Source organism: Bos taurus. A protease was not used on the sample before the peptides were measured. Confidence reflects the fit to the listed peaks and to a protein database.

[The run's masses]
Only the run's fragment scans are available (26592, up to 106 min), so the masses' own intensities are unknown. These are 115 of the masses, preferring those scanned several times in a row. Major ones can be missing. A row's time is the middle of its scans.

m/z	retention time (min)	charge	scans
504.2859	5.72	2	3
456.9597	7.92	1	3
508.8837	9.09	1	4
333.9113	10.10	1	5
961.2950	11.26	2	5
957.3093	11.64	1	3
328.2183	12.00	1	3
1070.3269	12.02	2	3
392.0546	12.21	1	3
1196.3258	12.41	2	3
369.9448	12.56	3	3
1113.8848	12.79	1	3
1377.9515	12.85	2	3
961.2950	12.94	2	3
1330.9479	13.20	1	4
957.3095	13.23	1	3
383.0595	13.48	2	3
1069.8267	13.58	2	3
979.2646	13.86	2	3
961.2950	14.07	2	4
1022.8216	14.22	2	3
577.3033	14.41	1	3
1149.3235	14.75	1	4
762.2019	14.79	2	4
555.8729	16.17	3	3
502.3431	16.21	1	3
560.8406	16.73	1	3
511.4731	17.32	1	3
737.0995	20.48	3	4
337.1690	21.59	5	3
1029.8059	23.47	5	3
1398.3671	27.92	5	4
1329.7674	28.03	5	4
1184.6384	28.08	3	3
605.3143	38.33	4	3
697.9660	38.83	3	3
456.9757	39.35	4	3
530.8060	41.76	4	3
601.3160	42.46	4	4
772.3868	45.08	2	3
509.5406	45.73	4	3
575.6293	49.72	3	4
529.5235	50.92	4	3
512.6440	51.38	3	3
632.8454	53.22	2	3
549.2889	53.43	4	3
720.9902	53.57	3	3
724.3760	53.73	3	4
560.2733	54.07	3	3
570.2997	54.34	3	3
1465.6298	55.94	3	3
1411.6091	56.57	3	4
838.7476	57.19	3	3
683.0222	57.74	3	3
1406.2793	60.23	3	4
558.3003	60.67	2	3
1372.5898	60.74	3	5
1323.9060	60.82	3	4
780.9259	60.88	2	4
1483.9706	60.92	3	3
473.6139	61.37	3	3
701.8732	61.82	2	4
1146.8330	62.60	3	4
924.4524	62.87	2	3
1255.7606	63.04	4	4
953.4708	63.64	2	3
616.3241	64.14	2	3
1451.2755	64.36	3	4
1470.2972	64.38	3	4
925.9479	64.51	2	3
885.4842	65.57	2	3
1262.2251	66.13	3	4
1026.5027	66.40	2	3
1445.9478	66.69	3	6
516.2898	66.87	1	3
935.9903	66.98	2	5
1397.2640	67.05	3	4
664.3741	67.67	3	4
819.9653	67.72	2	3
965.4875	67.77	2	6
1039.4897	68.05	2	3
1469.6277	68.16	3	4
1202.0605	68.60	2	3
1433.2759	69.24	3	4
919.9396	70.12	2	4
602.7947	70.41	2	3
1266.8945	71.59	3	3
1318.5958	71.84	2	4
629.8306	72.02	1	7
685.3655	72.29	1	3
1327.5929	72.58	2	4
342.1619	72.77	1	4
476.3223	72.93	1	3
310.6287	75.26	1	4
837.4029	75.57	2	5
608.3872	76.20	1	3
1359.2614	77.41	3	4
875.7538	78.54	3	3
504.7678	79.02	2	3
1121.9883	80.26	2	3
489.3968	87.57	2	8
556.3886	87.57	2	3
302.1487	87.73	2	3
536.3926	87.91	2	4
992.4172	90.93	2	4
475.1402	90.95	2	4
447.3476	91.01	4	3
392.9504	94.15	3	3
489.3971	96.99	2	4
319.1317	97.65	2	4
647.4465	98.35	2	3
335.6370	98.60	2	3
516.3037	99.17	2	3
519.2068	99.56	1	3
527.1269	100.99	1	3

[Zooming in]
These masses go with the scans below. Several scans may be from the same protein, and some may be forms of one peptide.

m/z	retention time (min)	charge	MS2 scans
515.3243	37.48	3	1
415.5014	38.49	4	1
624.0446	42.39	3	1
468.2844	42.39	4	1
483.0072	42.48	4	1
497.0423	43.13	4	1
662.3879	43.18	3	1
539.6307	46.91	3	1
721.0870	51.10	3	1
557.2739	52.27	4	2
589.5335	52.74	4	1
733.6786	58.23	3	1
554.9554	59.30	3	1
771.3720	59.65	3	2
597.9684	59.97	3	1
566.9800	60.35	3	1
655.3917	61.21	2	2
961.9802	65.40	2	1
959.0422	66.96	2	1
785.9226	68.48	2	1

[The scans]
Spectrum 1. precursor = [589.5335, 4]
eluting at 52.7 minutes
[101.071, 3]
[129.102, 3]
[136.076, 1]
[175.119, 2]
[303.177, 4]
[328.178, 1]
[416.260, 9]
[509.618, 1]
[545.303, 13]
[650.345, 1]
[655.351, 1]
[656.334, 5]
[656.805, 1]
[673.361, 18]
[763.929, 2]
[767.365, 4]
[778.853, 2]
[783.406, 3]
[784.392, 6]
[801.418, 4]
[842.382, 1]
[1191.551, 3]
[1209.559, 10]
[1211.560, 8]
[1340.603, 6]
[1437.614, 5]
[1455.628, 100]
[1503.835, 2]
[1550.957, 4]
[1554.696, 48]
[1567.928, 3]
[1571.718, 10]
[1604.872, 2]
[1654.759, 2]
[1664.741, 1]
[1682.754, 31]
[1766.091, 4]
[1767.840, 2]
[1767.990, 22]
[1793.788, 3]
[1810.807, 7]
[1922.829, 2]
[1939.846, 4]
Labelled peaks:
- 175.119: y1 +R
- 303.177: y2 +Q
- 416.260: y3 +L
- 545.303: y4 +E
- 673.361: y5 +Q
- 801.418: y6 +Q
- 1209.559: b9
- 1340.603: b10 +M
- 1455.628: b11 +D
- 1554.696: b12 +V
- 1682.754: b13 +Q
- 1810.807: b14 +Q
- 1939.846: b15 +E
- 655.351: y5-H2O
- 656.334: y5-NH3
- 328.178: y5-H2O++
- 783.406: y6-H2O
- 784.392: y6-NH3
- 1191.551: b9-H2O
- 1437.614: b11-H2O
- 1664.741: b13-H2O
- 1793.788: b14-NH3
- 1922.829: b15-NH3
- 1654.759: a13
- 101.071: imm Q
- 136.076: imm Y
Peptide call: EDFRDRVYQMDVQQELQR [0.99]

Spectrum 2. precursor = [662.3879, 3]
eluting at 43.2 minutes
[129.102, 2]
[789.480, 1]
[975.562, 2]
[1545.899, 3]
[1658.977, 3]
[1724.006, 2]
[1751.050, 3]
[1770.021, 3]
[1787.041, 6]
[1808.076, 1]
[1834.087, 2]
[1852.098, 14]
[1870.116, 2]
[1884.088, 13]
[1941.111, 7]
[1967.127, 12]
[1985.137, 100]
Labelled peaks:
- 789.480: y7
- 975.562: y8 +W
- 1545.899: y13
- 1658.977: y14 +I
- 1787.041: y15 +Q
- 1884.088: y16 +P
- 1724.006: b15
- 1852.098: b16 +K
- 1770.021: y15-NH3
- 1834.087: b16-H2O
- 1985.137: parent
Peptide call: TPQIKEISLWKKTGLKD [0.99]

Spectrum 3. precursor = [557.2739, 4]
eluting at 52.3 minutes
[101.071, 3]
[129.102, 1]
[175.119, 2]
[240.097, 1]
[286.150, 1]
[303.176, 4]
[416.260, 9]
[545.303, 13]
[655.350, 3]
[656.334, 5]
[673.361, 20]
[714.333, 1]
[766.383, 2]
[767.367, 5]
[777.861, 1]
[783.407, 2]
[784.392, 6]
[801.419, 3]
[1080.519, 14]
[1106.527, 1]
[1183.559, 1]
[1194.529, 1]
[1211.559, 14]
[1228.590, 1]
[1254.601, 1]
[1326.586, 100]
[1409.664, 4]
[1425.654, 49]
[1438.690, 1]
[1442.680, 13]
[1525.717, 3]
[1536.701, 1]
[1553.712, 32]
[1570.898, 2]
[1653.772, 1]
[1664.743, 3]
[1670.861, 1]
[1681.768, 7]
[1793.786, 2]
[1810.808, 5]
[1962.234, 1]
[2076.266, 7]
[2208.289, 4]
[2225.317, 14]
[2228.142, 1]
Relative to scan 1, the neutral mass is about 129.04 Da lighter. Recurring here: that scan's y1, y2, y3, y4, y5 and y6. Shifted by that mass: that scan's b9 to 1080.519 (b8 here), b10 to 1211.559 (b9 here), b11 to 1326.586 (b10 here), b12 to 1425.654 (b11 here), b13 to 1553.712 (b12 here).
Labelled peaks:
- 175.119: y1 +R
- 303.176: y2 +Q
- 416.260: y3 +L
- 545.303: y4 +E
- 673.361: y5 +Q
- 801.419: y6 +Q
- 1080.519: b8
- 1211.559: b9 +M
- 1326.586: b10 +D
- 1425.654: b11 +V
- 1553.712: b12 +Q
- 1681.768: b13 +Q
- 1810.808: b14 +E
- 286.150: y2-NH3
- 655.350: y5-H2O
- 656.334: y5-NH3
- 783.407: y6-H2O
- 784.392: y6-NH3
- 1194.529: b9-NH3
- 1664.743: b13-NH3
- 1793.786: b14-NH3
- 1183.559: a9
- 1525.717: a12
- 1653.772: a13
- 101.071: imm Q
Peptide call: DFRDRVYQMDVQQELQR [0.99]

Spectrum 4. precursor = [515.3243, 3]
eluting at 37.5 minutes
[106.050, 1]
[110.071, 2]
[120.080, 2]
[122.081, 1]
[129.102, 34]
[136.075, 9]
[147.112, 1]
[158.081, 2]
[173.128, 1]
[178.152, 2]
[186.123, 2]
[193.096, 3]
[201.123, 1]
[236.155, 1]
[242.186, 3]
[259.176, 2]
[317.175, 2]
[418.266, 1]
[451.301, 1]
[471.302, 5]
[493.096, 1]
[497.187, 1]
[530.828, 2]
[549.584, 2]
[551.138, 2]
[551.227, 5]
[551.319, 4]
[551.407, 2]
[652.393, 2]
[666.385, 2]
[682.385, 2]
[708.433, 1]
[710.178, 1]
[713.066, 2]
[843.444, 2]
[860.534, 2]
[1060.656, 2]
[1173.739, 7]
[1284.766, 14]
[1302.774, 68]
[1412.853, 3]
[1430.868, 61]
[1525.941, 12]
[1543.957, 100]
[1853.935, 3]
Labelled peaks:
- 147.112: y1 +K
- 418.266: y4 +TGL
- 860.534: y7 +WKK
- 1060.656: y9 +SL
- 530.828: y9++
- 1173.739: y10 +I
- 1302.774: y11 +E
- 1430.868: y12 +K
- 242.186: b2 +IK
- 1284.766: b11
- 129.102: y1-H2O
- 201.123: y4-NH3++
- 1412.853: y12-H2O
- 1543.957: parent
Peptide call: IKEISLWKKTGLK [0.99]

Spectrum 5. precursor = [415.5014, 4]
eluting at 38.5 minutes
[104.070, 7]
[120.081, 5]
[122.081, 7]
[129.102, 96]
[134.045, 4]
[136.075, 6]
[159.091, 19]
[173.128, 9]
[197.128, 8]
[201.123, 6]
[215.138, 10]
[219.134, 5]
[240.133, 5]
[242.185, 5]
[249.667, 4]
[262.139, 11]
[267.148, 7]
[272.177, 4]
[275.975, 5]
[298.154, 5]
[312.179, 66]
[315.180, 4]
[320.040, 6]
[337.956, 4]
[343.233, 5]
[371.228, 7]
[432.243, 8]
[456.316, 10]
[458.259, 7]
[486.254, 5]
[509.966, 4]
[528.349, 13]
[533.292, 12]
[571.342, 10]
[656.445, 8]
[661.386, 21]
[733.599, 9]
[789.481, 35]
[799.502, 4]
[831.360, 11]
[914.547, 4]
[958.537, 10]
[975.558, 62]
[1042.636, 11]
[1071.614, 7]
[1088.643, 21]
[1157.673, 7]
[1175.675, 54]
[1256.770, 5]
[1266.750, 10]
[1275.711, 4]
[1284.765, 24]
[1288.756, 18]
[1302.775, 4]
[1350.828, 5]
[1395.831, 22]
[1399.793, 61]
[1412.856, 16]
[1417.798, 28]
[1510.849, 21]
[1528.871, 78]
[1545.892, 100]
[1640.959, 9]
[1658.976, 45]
Relative to scan 4, this peptide measures about 115.03 Da heavier. Recurring here: scan 4's b2 and b11. Moved by the same mass: that scan's y1 to 262.139 (y2 here), y4 to 533.292 (y5 here), y7 to 975.558 (y8 here), y9 to 1175.675 (y10 here), y10 to 1288.756 (y11 here).
Labelled peaks:
- 134.045: y1 +D
- 262.139: y2 +K
- 432.243: y4 +GL
- 533.292: y5 +T
- 267.148: y5++
- 661.386: y6 +K
- 789.481: y7 +K
- 975.558: y8 +W
- 1088.643: y9 +L
- 1175.675: y10 +S
- 1288.756: y11 +I
- 1417.798: y12 +E
- 1545.892: y13 +K
- 242.185: b2 +IK
- 371.228: b3 +E
- 571.342: b5 +IS
- 1284.765: b11
- 958.537: y8-NH3
- 1071.614: y9-NH3
- 1157.673: y10-H2O
- 1399.793: y12-H2O
- 1528.871: y13-NH3
- 1266.750: b11-H2O
- 343.233: a3
- 1256.770: a11
- 1658.976: parent
- 173.128: int IS-CO
- 201.123: int IS
- 315.180: int WK
- 458.259: int KEIS
- 159.091: imm W
Peptide call: IKEISLWKKTGLKD [0.99]

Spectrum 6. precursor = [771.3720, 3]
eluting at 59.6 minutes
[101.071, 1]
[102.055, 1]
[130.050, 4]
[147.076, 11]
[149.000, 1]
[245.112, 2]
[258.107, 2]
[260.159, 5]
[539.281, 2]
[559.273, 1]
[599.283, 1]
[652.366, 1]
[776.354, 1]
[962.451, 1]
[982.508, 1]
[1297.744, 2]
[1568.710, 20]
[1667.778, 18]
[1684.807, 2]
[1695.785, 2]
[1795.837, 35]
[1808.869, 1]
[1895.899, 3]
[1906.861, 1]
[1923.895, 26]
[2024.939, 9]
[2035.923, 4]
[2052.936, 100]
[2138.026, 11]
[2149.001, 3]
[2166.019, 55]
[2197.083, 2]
Labelled peaks:
- 147.076: y1 +Q
- 260.159: y2 +L
- 776.354: b6
- 1568.710: b12
- 1667.778: b13 +V
- 1795.837: b14 +Q
- 1923.895: b15 +Q
- 962.451: b15++
- 2052.936: b16 +E
- 2166.019: b17 +L
- 130.050: y1-NH3
- 1906.861: b15-NH3
- 2035.923: b16-NH3
- 2149.001: b17-NH3
- 1895.899: a15
- 2024.939: a16
- 2138.026: a17
- 258.107: int QE
- 101.071: imm Q
- 102.055: imm E
Peptide call: LEDFRDRVYQMDVQQELQ [0.90]

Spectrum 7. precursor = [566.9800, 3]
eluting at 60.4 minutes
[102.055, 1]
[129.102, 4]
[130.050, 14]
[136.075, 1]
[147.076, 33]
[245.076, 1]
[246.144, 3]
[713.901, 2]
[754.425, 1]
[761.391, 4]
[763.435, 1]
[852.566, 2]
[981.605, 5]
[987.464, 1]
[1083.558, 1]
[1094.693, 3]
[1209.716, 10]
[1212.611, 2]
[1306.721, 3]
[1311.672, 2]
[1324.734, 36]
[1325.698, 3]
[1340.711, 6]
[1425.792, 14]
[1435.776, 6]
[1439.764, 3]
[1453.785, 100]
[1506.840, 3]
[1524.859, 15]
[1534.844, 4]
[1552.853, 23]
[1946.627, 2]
Labelled peaks:
- 147.076: y1 +Q
- 246.144: y2 +V
- 852.566: b7
- 981.605: b8 +E
- 1094.693: b9 +L
- 1209.716: b10 +D
- 1324.734: b11 +D
- 1453.785: b12 +E
- 1552.853: b13 +V
- 130.050: y1-NH3
- 1311.672: y11-NH3
- 1306.721: b11-H2O
- 1435.776: b12-H2O
- 1534.844: b13-H2O
- 1425.792: a12
- 1524.859: a13
- 245.076: int DE
- 102.055: imm E
Peptide call: KIELRVLELDDEVQ [0.99]

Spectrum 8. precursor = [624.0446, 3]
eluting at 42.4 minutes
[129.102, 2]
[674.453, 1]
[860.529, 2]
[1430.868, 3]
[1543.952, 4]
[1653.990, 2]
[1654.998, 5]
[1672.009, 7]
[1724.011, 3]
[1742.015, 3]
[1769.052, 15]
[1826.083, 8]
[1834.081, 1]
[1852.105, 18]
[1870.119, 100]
Compared with scan 2, this peptide measures about 115.03 Da lighter. Recurring here: scan 2's b15. Moved by the same mass: that scan's y7 to 674.453 (y6 here), y8 to 860.529 (y7 here), y13 to 1430.868 (y12 here), y14 to 1543.952 (y13 here), y15 to 1672.009 (y14 here).
Labelled peaks:
- 674.453: y6
- 860.529: y7 +W
- 1430.868: y12
- 1543.952: y13 +I
- 1672.009: y14 +Q
- 1769.052: y15 +P
- 1724.011: b15
- 129.102: y1-H2O
- 1653.990: y14-H2O
- 1870.119: parent
Peptide call: TPQIKEISLWKKTGLK [0.90]

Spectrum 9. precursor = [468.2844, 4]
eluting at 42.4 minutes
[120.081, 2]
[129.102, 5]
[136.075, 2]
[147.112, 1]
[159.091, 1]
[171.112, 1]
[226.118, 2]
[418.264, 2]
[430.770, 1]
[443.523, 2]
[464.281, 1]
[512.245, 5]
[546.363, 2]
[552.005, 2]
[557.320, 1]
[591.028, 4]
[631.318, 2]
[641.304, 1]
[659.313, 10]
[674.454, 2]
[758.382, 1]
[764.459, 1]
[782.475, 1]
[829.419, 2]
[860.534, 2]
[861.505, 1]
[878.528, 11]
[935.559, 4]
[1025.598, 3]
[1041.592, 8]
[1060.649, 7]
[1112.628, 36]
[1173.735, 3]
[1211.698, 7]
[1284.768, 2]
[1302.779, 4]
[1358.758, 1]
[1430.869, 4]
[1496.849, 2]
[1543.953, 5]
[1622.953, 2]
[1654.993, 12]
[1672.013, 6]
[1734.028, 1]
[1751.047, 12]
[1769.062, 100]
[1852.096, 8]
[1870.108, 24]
The same neutral mass as scan 8, in a different charge state and at about the same time. Recurring here: scan 8's y6, y7, y12, y13, y14 and y15.
Labelled peaks:
- 147.112: y1 +K
- 418.264: y4 +TGL
- 546.363: y5 +K
- 674.454: y6 +K
- 860.534: y7 +W
- 430.770: y7++
- 1060.649: y9 +SL
- 1173.735: y10 +I
- 1302.779: y11 +E
- 1430.869: y12 +K
- 1543.953: y13 +I
- 1672.013: y14 +Q
- 1769.062: y15 +P
- 129.102: y1-H2O
- 1284.768: y11-H2O
- 1654.993: y14-NH3
- 1751.047: y15-H2O
- 171.112: a2
- 935.559: parent++
- 1870.108: parent
- 226.118: int PQ
- 159.091: imm W
Peptide call: TPQIKEISLWKKTGLK [0.99]
Apparently also in the isolation window: ERPEFVAYPHLRIRS/4 at m/z 468.26, with b4 512.245, b5 659.313, b6 758.382, b7 829.419, y7 878.528, y8 1041.592, y9 1112.628, y10 1211.698, y11 1358.758

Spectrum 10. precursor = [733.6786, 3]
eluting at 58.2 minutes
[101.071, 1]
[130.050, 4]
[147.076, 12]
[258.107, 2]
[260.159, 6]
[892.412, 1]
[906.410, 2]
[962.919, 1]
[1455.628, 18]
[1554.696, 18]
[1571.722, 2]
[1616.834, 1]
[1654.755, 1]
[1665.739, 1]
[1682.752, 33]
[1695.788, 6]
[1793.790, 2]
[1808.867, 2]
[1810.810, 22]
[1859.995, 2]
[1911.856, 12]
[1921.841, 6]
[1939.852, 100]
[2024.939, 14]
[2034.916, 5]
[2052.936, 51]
Compared with scan 6, the neutral mass is about 113.08 Da lighter. The peaks in common include that scan's y1 and y2. Moved by the same mass: that scan's b12 to 1455.628 (b11 here), b13 to 1554.696 (b12 here), b14 to 1682.752 (b13 here), b15 to 1810.810 (b14 here), b16 to 1939.852 (b15 here).
Labelled peaks:
- 147.076: y1 +Q
- 260.159: y2 +L
- 1455.628: b11
- 1554.696: b12 +V
- 1682.752: b13 +Q
- 1810.810: b14 +Q
- 1939.852: b15 +E
- 2052.936: b16 +L
- 130.050: y1-NH3
- 1665.739: b13-NH3
- 1793.790: b14-NH3
- 1921.841: b15-H2O
- 2034.916: b16-H2O
- 1654.755: a13
- 1911.856: a15
- 2024.939: a16
- 258.107: int QE
- 101.071: imm Q
Peptide call: EDFRDRVYQMDVQQELQ [0.90]

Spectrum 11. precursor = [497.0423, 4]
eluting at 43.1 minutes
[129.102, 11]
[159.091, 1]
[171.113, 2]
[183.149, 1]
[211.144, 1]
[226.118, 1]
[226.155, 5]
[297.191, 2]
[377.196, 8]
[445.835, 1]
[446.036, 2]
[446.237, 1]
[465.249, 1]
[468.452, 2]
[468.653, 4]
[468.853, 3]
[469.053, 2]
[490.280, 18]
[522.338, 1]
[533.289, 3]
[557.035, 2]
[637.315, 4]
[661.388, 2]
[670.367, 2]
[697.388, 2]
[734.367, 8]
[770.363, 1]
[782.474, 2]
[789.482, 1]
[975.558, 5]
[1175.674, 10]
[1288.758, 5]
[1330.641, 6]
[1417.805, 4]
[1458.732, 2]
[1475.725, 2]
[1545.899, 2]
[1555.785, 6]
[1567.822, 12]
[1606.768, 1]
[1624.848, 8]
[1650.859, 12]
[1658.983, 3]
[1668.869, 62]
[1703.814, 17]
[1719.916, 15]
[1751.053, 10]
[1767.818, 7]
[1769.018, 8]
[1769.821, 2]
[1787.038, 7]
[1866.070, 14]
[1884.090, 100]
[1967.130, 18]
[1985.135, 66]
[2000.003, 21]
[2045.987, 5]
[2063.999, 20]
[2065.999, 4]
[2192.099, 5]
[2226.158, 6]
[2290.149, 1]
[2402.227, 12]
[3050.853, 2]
The same neutral mass as scan 2, at another charge and at about the same time. Shared peaks include that scan's y7, y8, y13, y14, y15 and y16.
Labelled peaks:
- 533.289: y5
- 661.388: y6 +K
- 789.482: y7 +K
- 975.558: y8 +W
- 1175.674: y10 +SL
- 1288.758: y11 +I
- 1417.805: y12 +E
- 1545.899: y13 +K
- 1658.983: y14 +I
- 1787.038: y15 +Q
- 1884.090: y16 +P
- 697.388: b6
- 1769.018: y15-H2O
- 1866.070: y16-H2O
- 171.113: a2
- 1985.135: parent
- 159.091: imm W
Peptide call: TPQIKEISLWKKTGLKD [0.99]

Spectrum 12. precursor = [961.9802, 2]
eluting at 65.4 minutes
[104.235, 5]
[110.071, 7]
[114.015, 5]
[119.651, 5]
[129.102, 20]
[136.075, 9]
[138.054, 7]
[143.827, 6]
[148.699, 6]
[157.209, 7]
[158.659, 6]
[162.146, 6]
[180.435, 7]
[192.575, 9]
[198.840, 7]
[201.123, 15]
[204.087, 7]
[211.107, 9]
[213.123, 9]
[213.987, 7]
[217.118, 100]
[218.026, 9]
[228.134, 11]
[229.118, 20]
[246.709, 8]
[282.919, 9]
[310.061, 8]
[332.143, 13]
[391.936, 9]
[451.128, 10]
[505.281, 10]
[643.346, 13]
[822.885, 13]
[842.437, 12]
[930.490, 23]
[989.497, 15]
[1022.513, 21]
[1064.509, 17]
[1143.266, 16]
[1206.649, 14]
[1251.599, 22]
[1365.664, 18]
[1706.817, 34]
Labelled peaks:
- 217.118: y2 +PT
- 332.143: y3 +D
- 930.490: y9
- 229.118: b2 +EV
- 1064.509: b9
- 1706.817: b15
- 842.437: y8-NH3
- 211.107: b2-H2O
- 201.123: a2
- 228.134: int LN
Peptide call: EVLNFDFQAKAQLSDPT [0.90]

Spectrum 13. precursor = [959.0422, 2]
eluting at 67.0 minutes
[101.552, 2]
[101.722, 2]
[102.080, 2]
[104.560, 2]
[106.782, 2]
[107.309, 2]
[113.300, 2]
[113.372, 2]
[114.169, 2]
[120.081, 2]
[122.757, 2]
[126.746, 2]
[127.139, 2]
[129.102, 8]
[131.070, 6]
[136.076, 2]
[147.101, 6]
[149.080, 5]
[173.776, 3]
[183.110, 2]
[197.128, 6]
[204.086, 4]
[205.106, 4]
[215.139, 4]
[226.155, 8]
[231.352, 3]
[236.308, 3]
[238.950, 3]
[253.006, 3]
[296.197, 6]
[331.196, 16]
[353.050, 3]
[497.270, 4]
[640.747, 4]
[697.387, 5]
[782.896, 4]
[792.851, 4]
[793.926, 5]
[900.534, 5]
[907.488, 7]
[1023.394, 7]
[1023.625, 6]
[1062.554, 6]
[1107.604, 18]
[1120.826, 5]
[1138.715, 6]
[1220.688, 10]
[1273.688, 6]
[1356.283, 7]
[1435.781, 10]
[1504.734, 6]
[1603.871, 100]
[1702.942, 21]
Labelled peaks:
- 331.196: y3 +PKS
- 907.488: y8
- 1107.604: y10 +TV
- 1220.688: y11 +L
- 1435.781: y13 +SQ
- 1603.871: y15 +PA
- 1702.942: y16 +V
- 215.139: b2 +IT
- 697.387: b7
- 793.926: y15-NH3++
- 197.128: b2-H2O
- 296.197: b3-H2O
- 226.155: int PK
- 497.270: int PASQL
- 120.081: imm F
Peptide call: ITVPASQLTVSQFTLPKS [0.90]

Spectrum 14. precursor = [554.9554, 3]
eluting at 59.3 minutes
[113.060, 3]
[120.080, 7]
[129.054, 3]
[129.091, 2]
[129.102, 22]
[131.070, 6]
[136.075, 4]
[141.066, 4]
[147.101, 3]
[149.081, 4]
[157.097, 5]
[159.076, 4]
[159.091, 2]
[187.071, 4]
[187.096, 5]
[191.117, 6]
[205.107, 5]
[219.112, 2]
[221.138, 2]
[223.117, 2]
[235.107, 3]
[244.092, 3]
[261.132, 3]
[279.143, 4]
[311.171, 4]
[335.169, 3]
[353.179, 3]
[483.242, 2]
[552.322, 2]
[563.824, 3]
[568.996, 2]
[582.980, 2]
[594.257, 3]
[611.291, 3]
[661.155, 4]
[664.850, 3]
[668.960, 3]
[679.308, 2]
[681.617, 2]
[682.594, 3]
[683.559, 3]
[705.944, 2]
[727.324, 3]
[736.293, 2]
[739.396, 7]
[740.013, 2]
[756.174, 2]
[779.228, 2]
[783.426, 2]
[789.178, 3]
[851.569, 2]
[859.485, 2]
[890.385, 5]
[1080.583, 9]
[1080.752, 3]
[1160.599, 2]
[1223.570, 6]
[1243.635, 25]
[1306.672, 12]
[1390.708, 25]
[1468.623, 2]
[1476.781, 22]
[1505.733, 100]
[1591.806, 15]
Labelled peaks:
- 1306.672: y11
- 1476.781: y13 +GL
- 1591.806: y14 +D
- 187.071: b2 +AD
- 244.092: b3 +G
- 159.076: a2
- 120.080: imm F
- 159.091: imm W
Peptide call: ADGLWDLKVKENFAG [0.90]

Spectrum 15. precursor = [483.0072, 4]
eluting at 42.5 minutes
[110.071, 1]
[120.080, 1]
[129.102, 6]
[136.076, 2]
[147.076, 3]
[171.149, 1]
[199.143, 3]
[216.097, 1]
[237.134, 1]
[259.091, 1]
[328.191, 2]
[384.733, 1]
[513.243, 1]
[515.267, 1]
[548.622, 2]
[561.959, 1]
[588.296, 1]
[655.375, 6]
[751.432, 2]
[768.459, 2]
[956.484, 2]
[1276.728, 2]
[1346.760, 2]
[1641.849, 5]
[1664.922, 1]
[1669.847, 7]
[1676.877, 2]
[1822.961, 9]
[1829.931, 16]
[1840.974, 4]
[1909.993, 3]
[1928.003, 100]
Labelled peaks:
- 147.076: y1 +Q
- 588.296: y9++
- 1829.931: y14
- 237.134: b2 +VH
- 513.243: b4 +EF
- 1669.847: b13
- 1641.849: a13
- 110.071: imm H
- 120.080: imm F
- 136.076: imm Y
Peptide call: VHEFIKMYKIDQHIQ [0.90]

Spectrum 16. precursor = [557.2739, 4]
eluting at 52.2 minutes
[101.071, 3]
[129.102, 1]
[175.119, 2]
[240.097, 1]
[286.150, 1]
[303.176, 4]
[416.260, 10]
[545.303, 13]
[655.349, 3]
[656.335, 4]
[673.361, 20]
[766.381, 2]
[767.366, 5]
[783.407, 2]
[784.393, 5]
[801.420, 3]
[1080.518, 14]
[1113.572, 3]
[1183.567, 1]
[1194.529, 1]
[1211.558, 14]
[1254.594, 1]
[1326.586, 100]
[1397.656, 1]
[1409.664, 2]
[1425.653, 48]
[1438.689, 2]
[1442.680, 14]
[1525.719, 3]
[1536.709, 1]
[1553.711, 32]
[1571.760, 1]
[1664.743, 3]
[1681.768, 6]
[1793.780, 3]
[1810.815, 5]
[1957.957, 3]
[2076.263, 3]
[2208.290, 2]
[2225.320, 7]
Same precursor as scan 3 and at about the same time. The peaks in common include scan 3's b13, b14, y1, y2, y3, y4, y5 and y6.
Labelled peaks:
- 175.119: y1 +R
- 303.176: y2 +Q
- 416.260: y3 +L
- 545.303: y4 +E
- 673.361: y5 +Q
- 801.420: y6 +Q
- 1080.518: b8
- 1211.558: b9 +M
- 1326.586: b10 +D
- 1425.653: b11 +V
- 1553.711: b12 +Q
- 1681.768: b13 +Q
- 1810.815: b14 +E
- 286.150: y2-NH3
- 655.349: y5-H2O
- 656.335: y5-NH3
- 783.407: y6-H2O
- 784.393: y6-NH3
- 1194.529: b9-NH3
- 1664.743: b13-NH3
- 1793.780: b14-NH3
- 1183.567: a9
- 1397.656: a11
- 1525.719: a12
- 101.071: imm Q
Peptide call: DFRDRVYQMDVQQELQR [0.99]

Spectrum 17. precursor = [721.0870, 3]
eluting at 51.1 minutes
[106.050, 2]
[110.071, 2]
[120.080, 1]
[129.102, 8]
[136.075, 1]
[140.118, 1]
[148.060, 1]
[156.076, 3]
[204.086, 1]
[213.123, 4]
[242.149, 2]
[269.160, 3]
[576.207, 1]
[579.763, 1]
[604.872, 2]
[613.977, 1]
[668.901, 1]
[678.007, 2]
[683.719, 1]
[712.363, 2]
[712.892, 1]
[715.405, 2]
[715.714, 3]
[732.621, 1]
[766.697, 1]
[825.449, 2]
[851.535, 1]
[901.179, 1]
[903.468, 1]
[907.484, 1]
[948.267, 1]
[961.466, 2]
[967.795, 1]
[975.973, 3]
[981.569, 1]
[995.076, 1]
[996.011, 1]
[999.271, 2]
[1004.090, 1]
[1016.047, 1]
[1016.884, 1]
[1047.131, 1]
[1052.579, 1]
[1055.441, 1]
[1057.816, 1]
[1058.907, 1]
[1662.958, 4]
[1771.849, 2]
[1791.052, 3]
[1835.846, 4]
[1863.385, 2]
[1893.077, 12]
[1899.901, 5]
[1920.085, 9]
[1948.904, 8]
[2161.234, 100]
Labelled peaks:
- 156.076: y1 +H
- 269.160: y2 +I
- 712.363: y6
- 825.449: y7 +I
- 1052.579: y9 +VQ
- 1662.958: y14
- 1791.052: y15 +K
- 1920.085: y16 +E
- 242.149: b2 +IQ
- 981.569: b8
- 604.872: b10++ +KV
- 668.901: b11++ +Q
- 1893.077: b16
- 995.076: b17-NH3++
- 715.405: parent-NH3+++
- 2161.234: parent
- 110.071: imm H
Peptide call: IQEKLQQLKVQIQTVDIH [0.99]

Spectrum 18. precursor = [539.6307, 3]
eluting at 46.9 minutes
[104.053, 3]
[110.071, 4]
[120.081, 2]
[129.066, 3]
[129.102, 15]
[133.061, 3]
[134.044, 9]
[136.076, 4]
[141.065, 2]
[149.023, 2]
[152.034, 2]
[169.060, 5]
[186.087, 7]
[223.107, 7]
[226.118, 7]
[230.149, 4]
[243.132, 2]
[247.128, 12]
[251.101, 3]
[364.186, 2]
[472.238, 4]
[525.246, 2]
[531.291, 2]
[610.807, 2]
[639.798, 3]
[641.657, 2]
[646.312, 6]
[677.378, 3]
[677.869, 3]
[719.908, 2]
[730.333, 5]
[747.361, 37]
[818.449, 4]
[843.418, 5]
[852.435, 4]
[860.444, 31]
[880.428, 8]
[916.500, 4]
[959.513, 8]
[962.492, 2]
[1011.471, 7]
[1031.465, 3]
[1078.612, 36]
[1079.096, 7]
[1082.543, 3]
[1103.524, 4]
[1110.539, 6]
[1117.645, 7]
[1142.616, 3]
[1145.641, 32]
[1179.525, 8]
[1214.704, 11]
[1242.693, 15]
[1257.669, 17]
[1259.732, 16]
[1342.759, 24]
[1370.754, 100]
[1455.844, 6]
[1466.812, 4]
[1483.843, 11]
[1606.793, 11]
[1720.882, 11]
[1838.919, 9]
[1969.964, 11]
Labelled peaks:
- 134.044: y1 +D
- 247.128: y2 +L
- 472.238: y4 +PQ
- 230.149: b2 +TK
- 1145.641: b9
- 1242.693: b10 +P
- 1370.754: b11 +Q
- 1483.843: b12 +L
- 1466.812: b12-NH3
- 1117.645: a9
- 1214.704: a10
- 1342.759: a11
- 1455.844: a12
- 110.071: imm H
- 120.081: imm F
- 136.076: imm Y
Peptide call: TKYFHKLNIPQLD [0.65]

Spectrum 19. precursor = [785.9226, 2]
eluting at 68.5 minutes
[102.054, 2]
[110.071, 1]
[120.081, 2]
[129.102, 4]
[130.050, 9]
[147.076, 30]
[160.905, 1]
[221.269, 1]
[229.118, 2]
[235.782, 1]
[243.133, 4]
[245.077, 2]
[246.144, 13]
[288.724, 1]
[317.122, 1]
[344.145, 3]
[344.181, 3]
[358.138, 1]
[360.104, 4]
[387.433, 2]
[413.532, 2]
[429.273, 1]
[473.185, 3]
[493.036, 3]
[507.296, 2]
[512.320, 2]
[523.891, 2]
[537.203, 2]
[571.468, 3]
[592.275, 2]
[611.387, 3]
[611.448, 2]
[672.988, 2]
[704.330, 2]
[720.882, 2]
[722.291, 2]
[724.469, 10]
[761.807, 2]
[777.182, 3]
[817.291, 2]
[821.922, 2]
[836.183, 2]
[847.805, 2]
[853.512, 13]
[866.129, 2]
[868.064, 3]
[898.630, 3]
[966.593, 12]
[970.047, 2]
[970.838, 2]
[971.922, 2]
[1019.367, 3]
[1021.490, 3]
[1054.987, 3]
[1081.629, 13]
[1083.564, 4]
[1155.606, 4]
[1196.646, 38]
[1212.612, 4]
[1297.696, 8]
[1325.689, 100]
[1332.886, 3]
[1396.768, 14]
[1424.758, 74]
Against scan 7, the neutral mass is about 128.09 Da lighter. Shared peaks include that scan's y1 and y2. Moved by the same mass: that scan's b7 to 724.469 (b6 here), b8 to 853.512 (b7 here), b9 to 966.593 (b8 here), b10 to 1081.629 (b9 here), b11 to 1196.646 (b10 here).
Labelled peaks:
- 147.076: y1 +Q
- 246.144: y2 +V
- 243.133: b2 +IE
- 512.320: b4 +LR
- 611.387: b5 +V
- 724.469: b6 +L
- 853.512: b7 +E
- 966.593: b8 +L
- 1081.629: b9 +D
- 1196.646: b10 +D
- 1325.689: b11 +E
- 1424.758: b12 +V
- 130.050: y1-NH3
- 229.118: y2-NH3
- 473.185: y4-NH3
- 1297.696: a11
- 1396.768: a12
- 245.077: int DE
- 344.145: int LDD
- 360.104: int DDE
- 102.054: imm E
Peptide call: IELRVLELDDEVQ [0.99]

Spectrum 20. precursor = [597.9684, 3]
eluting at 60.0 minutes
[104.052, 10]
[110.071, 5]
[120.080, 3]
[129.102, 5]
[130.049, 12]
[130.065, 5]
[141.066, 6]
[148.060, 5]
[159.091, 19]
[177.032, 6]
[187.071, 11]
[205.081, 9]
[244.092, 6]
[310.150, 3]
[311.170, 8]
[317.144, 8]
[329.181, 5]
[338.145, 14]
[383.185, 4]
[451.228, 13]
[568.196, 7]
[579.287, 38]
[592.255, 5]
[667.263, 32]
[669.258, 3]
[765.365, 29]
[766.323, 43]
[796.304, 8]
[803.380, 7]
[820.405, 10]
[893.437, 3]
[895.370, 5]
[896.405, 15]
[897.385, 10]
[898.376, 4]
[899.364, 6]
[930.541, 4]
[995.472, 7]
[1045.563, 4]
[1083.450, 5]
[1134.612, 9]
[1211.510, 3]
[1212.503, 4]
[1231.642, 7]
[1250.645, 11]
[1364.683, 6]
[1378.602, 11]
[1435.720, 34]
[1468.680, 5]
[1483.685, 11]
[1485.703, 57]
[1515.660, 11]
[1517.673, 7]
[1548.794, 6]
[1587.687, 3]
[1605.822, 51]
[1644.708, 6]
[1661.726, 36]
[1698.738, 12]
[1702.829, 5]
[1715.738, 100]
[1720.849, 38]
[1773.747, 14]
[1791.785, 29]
Compared with scan 14, this peptide measures about 129.04 Da heavier. Recurring here: that scan's b2 and b3. Moved by the same mass: scan 14's y11 to 1435.720 (y12 here), y13 to 1605.822 (y14 here), y14 to 1720.849 (y15 here).
Labelled peaks:
- 148.060: y1 +E
- 205.081: y2 +G
- 893.437: y8
- 1134.612: y10 +LK
- 1435.720: y12 +WD
- 1548.794: y13 +L
- 1605.822: y14 +G
- 1720.849: y15 +D
- 187.071: b2 +AD
- 244.092: b3 +G
- 130.049: y1-H2O
- 1702.829: y15-H2O
- 120.080: imm F
- 159.091: imm W
Peptide call: ADGLWDLKVKENFAGE [0.99]

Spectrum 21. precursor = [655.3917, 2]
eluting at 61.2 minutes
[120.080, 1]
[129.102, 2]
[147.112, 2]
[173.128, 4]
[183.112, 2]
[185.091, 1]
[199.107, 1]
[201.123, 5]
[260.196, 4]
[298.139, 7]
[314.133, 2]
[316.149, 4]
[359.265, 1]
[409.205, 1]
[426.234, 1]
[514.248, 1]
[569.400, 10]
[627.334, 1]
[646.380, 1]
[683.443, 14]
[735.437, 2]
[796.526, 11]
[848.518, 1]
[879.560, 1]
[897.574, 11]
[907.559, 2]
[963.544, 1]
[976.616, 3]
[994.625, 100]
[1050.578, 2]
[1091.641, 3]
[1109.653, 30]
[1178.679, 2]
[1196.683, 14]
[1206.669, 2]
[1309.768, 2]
Labelled peaks:
- 147.112: y1 +K
- 260.196: y2 +L
- 359.265: y3 +V
- 569.400: y5 +PL
- 683.443: y6 +N
- 796.526: y7 +L
- 897.574: y8 +T
- 994.625: y9 +P
- 1109.653: y10 +D
- 1196.683: y11 +S
- 201.123: b2 +LS
- 316.149: b3 +D
- 514.248: b5 +PT
- 627.334: b6 +L
- 1050.578: b10
- 129.102: y1-H2O
- 879.560: y8-H2O
- 976.616: y9-H2O
- 1091.641: y10-H2O
- 1178.679: y11-H2O
- 183.112: b2-H2O
- 298.139: b3-H2O
- 173.128: a2
- 646.380: parent-H2O++
- 1309.768: parent
- 199.107: int PT
- 314.133: int DPT
- 426.234: int PTLN
Peptide call: LSDPTLNPLVLK [0.99]

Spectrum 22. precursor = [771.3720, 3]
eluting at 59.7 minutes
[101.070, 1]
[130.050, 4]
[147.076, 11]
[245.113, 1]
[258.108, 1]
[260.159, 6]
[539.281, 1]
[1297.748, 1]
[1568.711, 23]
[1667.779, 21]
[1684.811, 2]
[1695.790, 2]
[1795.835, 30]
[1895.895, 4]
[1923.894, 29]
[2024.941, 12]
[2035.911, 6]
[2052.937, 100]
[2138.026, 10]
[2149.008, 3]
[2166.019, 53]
Same precursor as scan 6 and at about the same time. The peaks in common include scan 6's b12, b13, b14, b15, b16, b17, y1 and y2.
Labelled peaks:
- 147.076: y1 +Q
- 260.159: y2 +L
- 1568.711: b12
- 1667.779: b13 +V
- 1795.835: b14 +Q
- 1923.894: b15 +Q
- 2052.937: b16 +E
- 2166.019: b17 +L
- 130.050: y1-NH3
- 2035.911: b16-NH3
- 2149.008: b17-NH3
- 1895.895: a15
- 2024.941: a16
- 2138.026: a17
- 258.108: int QE
- 101.070: imm Q
Peptide call: LEDFRDRVYQMDVQQELQ [0.90]

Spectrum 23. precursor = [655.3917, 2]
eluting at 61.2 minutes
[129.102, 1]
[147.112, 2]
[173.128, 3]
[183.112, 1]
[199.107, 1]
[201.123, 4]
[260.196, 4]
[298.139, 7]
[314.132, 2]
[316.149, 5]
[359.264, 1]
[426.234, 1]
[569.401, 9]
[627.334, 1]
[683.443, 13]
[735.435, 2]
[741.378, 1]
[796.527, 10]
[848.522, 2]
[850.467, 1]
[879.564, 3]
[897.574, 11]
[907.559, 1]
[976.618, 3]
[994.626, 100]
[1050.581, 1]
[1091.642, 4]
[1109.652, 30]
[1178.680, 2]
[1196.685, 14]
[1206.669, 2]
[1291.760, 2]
Same precursor as scan 21 and at about the same time. The peaks in common include that scan's y3, y5, y6, y7, y8, y9, y10 and y11.
Labelled peaks:
- 147.112: y1 +K
- 260.196: y2 +L
- 359.264: y3 +V
- 569.401: y5 +PL
- 683.443: y6 +N
- 796.527: y7 +L
- 897.574: y8 +T
- 994.626: y9 +P
- 1109.652: y10 +D
- 1196.685: y11 +S
- 201.123: b2 +LS
- 316.149: b3 +D
- 627.334: b6 +PTL
- 741.378: b7 +N
- 1050.581: b10 +PLV
- 129.102: y1-H2O
- 879.564: y8-H2O
- 976.618: y9-H2O
- 1091.642: y10-H2O
- 1178.680: y11-H2O
- 183.112: b2-H2O
- 298.139: b3-H2O
- 173.128: a2
- 199.107: int PT
- 314.132: int DPT
- 426.234: int PTLN
Peptide call: LSDPTLNPLVLK [0.99]

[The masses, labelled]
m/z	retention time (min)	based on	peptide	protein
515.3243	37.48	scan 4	IKEISLWKKTGLK	APOB
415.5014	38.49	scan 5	IKEISLWKKTGLKD	APOB
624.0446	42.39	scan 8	TPQIKEISLWKKTGLK	APOB
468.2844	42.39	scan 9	TPQIKEISLWKKTGLK	APOB
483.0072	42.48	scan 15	VHEFIKMYKIDQHIQ	APOB
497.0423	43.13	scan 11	TPQIKEISLWKKTGLKD	APOB
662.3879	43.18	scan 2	TPQIKEISLWKKTGLKD	APOB
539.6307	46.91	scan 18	TKYFHKLNIPQLD (uncertain)	APOB, if the peptide is right
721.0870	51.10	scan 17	IQEKLQQLKVQIQTVDIH	APOB
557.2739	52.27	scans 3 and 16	DFRDRVYQMDVQQELQR	APOB
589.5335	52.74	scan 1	EDFRDRVYQMDVQQELQR	APOB
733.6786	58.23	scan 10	EDFRDRVYQMDVQQELQ	APOB
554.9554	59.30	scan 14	ADGLWDLKVKENFAG	APOB
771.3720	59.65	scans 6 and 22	LEDFRDRVYQMDVQQELQ	APOB
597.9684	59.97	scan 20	ADGLWDLKVKENFAGE	APOB
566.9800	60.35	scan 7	KIELRVLELDDEVQ	APOB
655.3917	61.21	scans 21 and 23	LSDPTLNPLVLK	APOB
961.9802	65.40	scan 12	EVLNFDFQAKAQLSDPT	APOB
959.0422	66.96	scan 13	ITVPASQLTVSQFTLPKS	APOB
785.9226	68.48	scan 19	IELRVLELDDEVQ	APOB

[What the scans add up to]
- Scans 1, 2, 3, 4, 5, 6, 7, 8, 9, 10, 11, 12, 13, 14, 15, 16, 17, 19, 20, 21, 22 and 23: 17 peptides of Apolipoprotein B (APOB, E1BNR0). These scans cover residues 2253-2270, 2332-2346, 2507-2525, 2793-2816, 3135-3151, 3530-3545, 3805-3822 and 4033-4046 of its 4567 residues. Scan 18 may belong here too.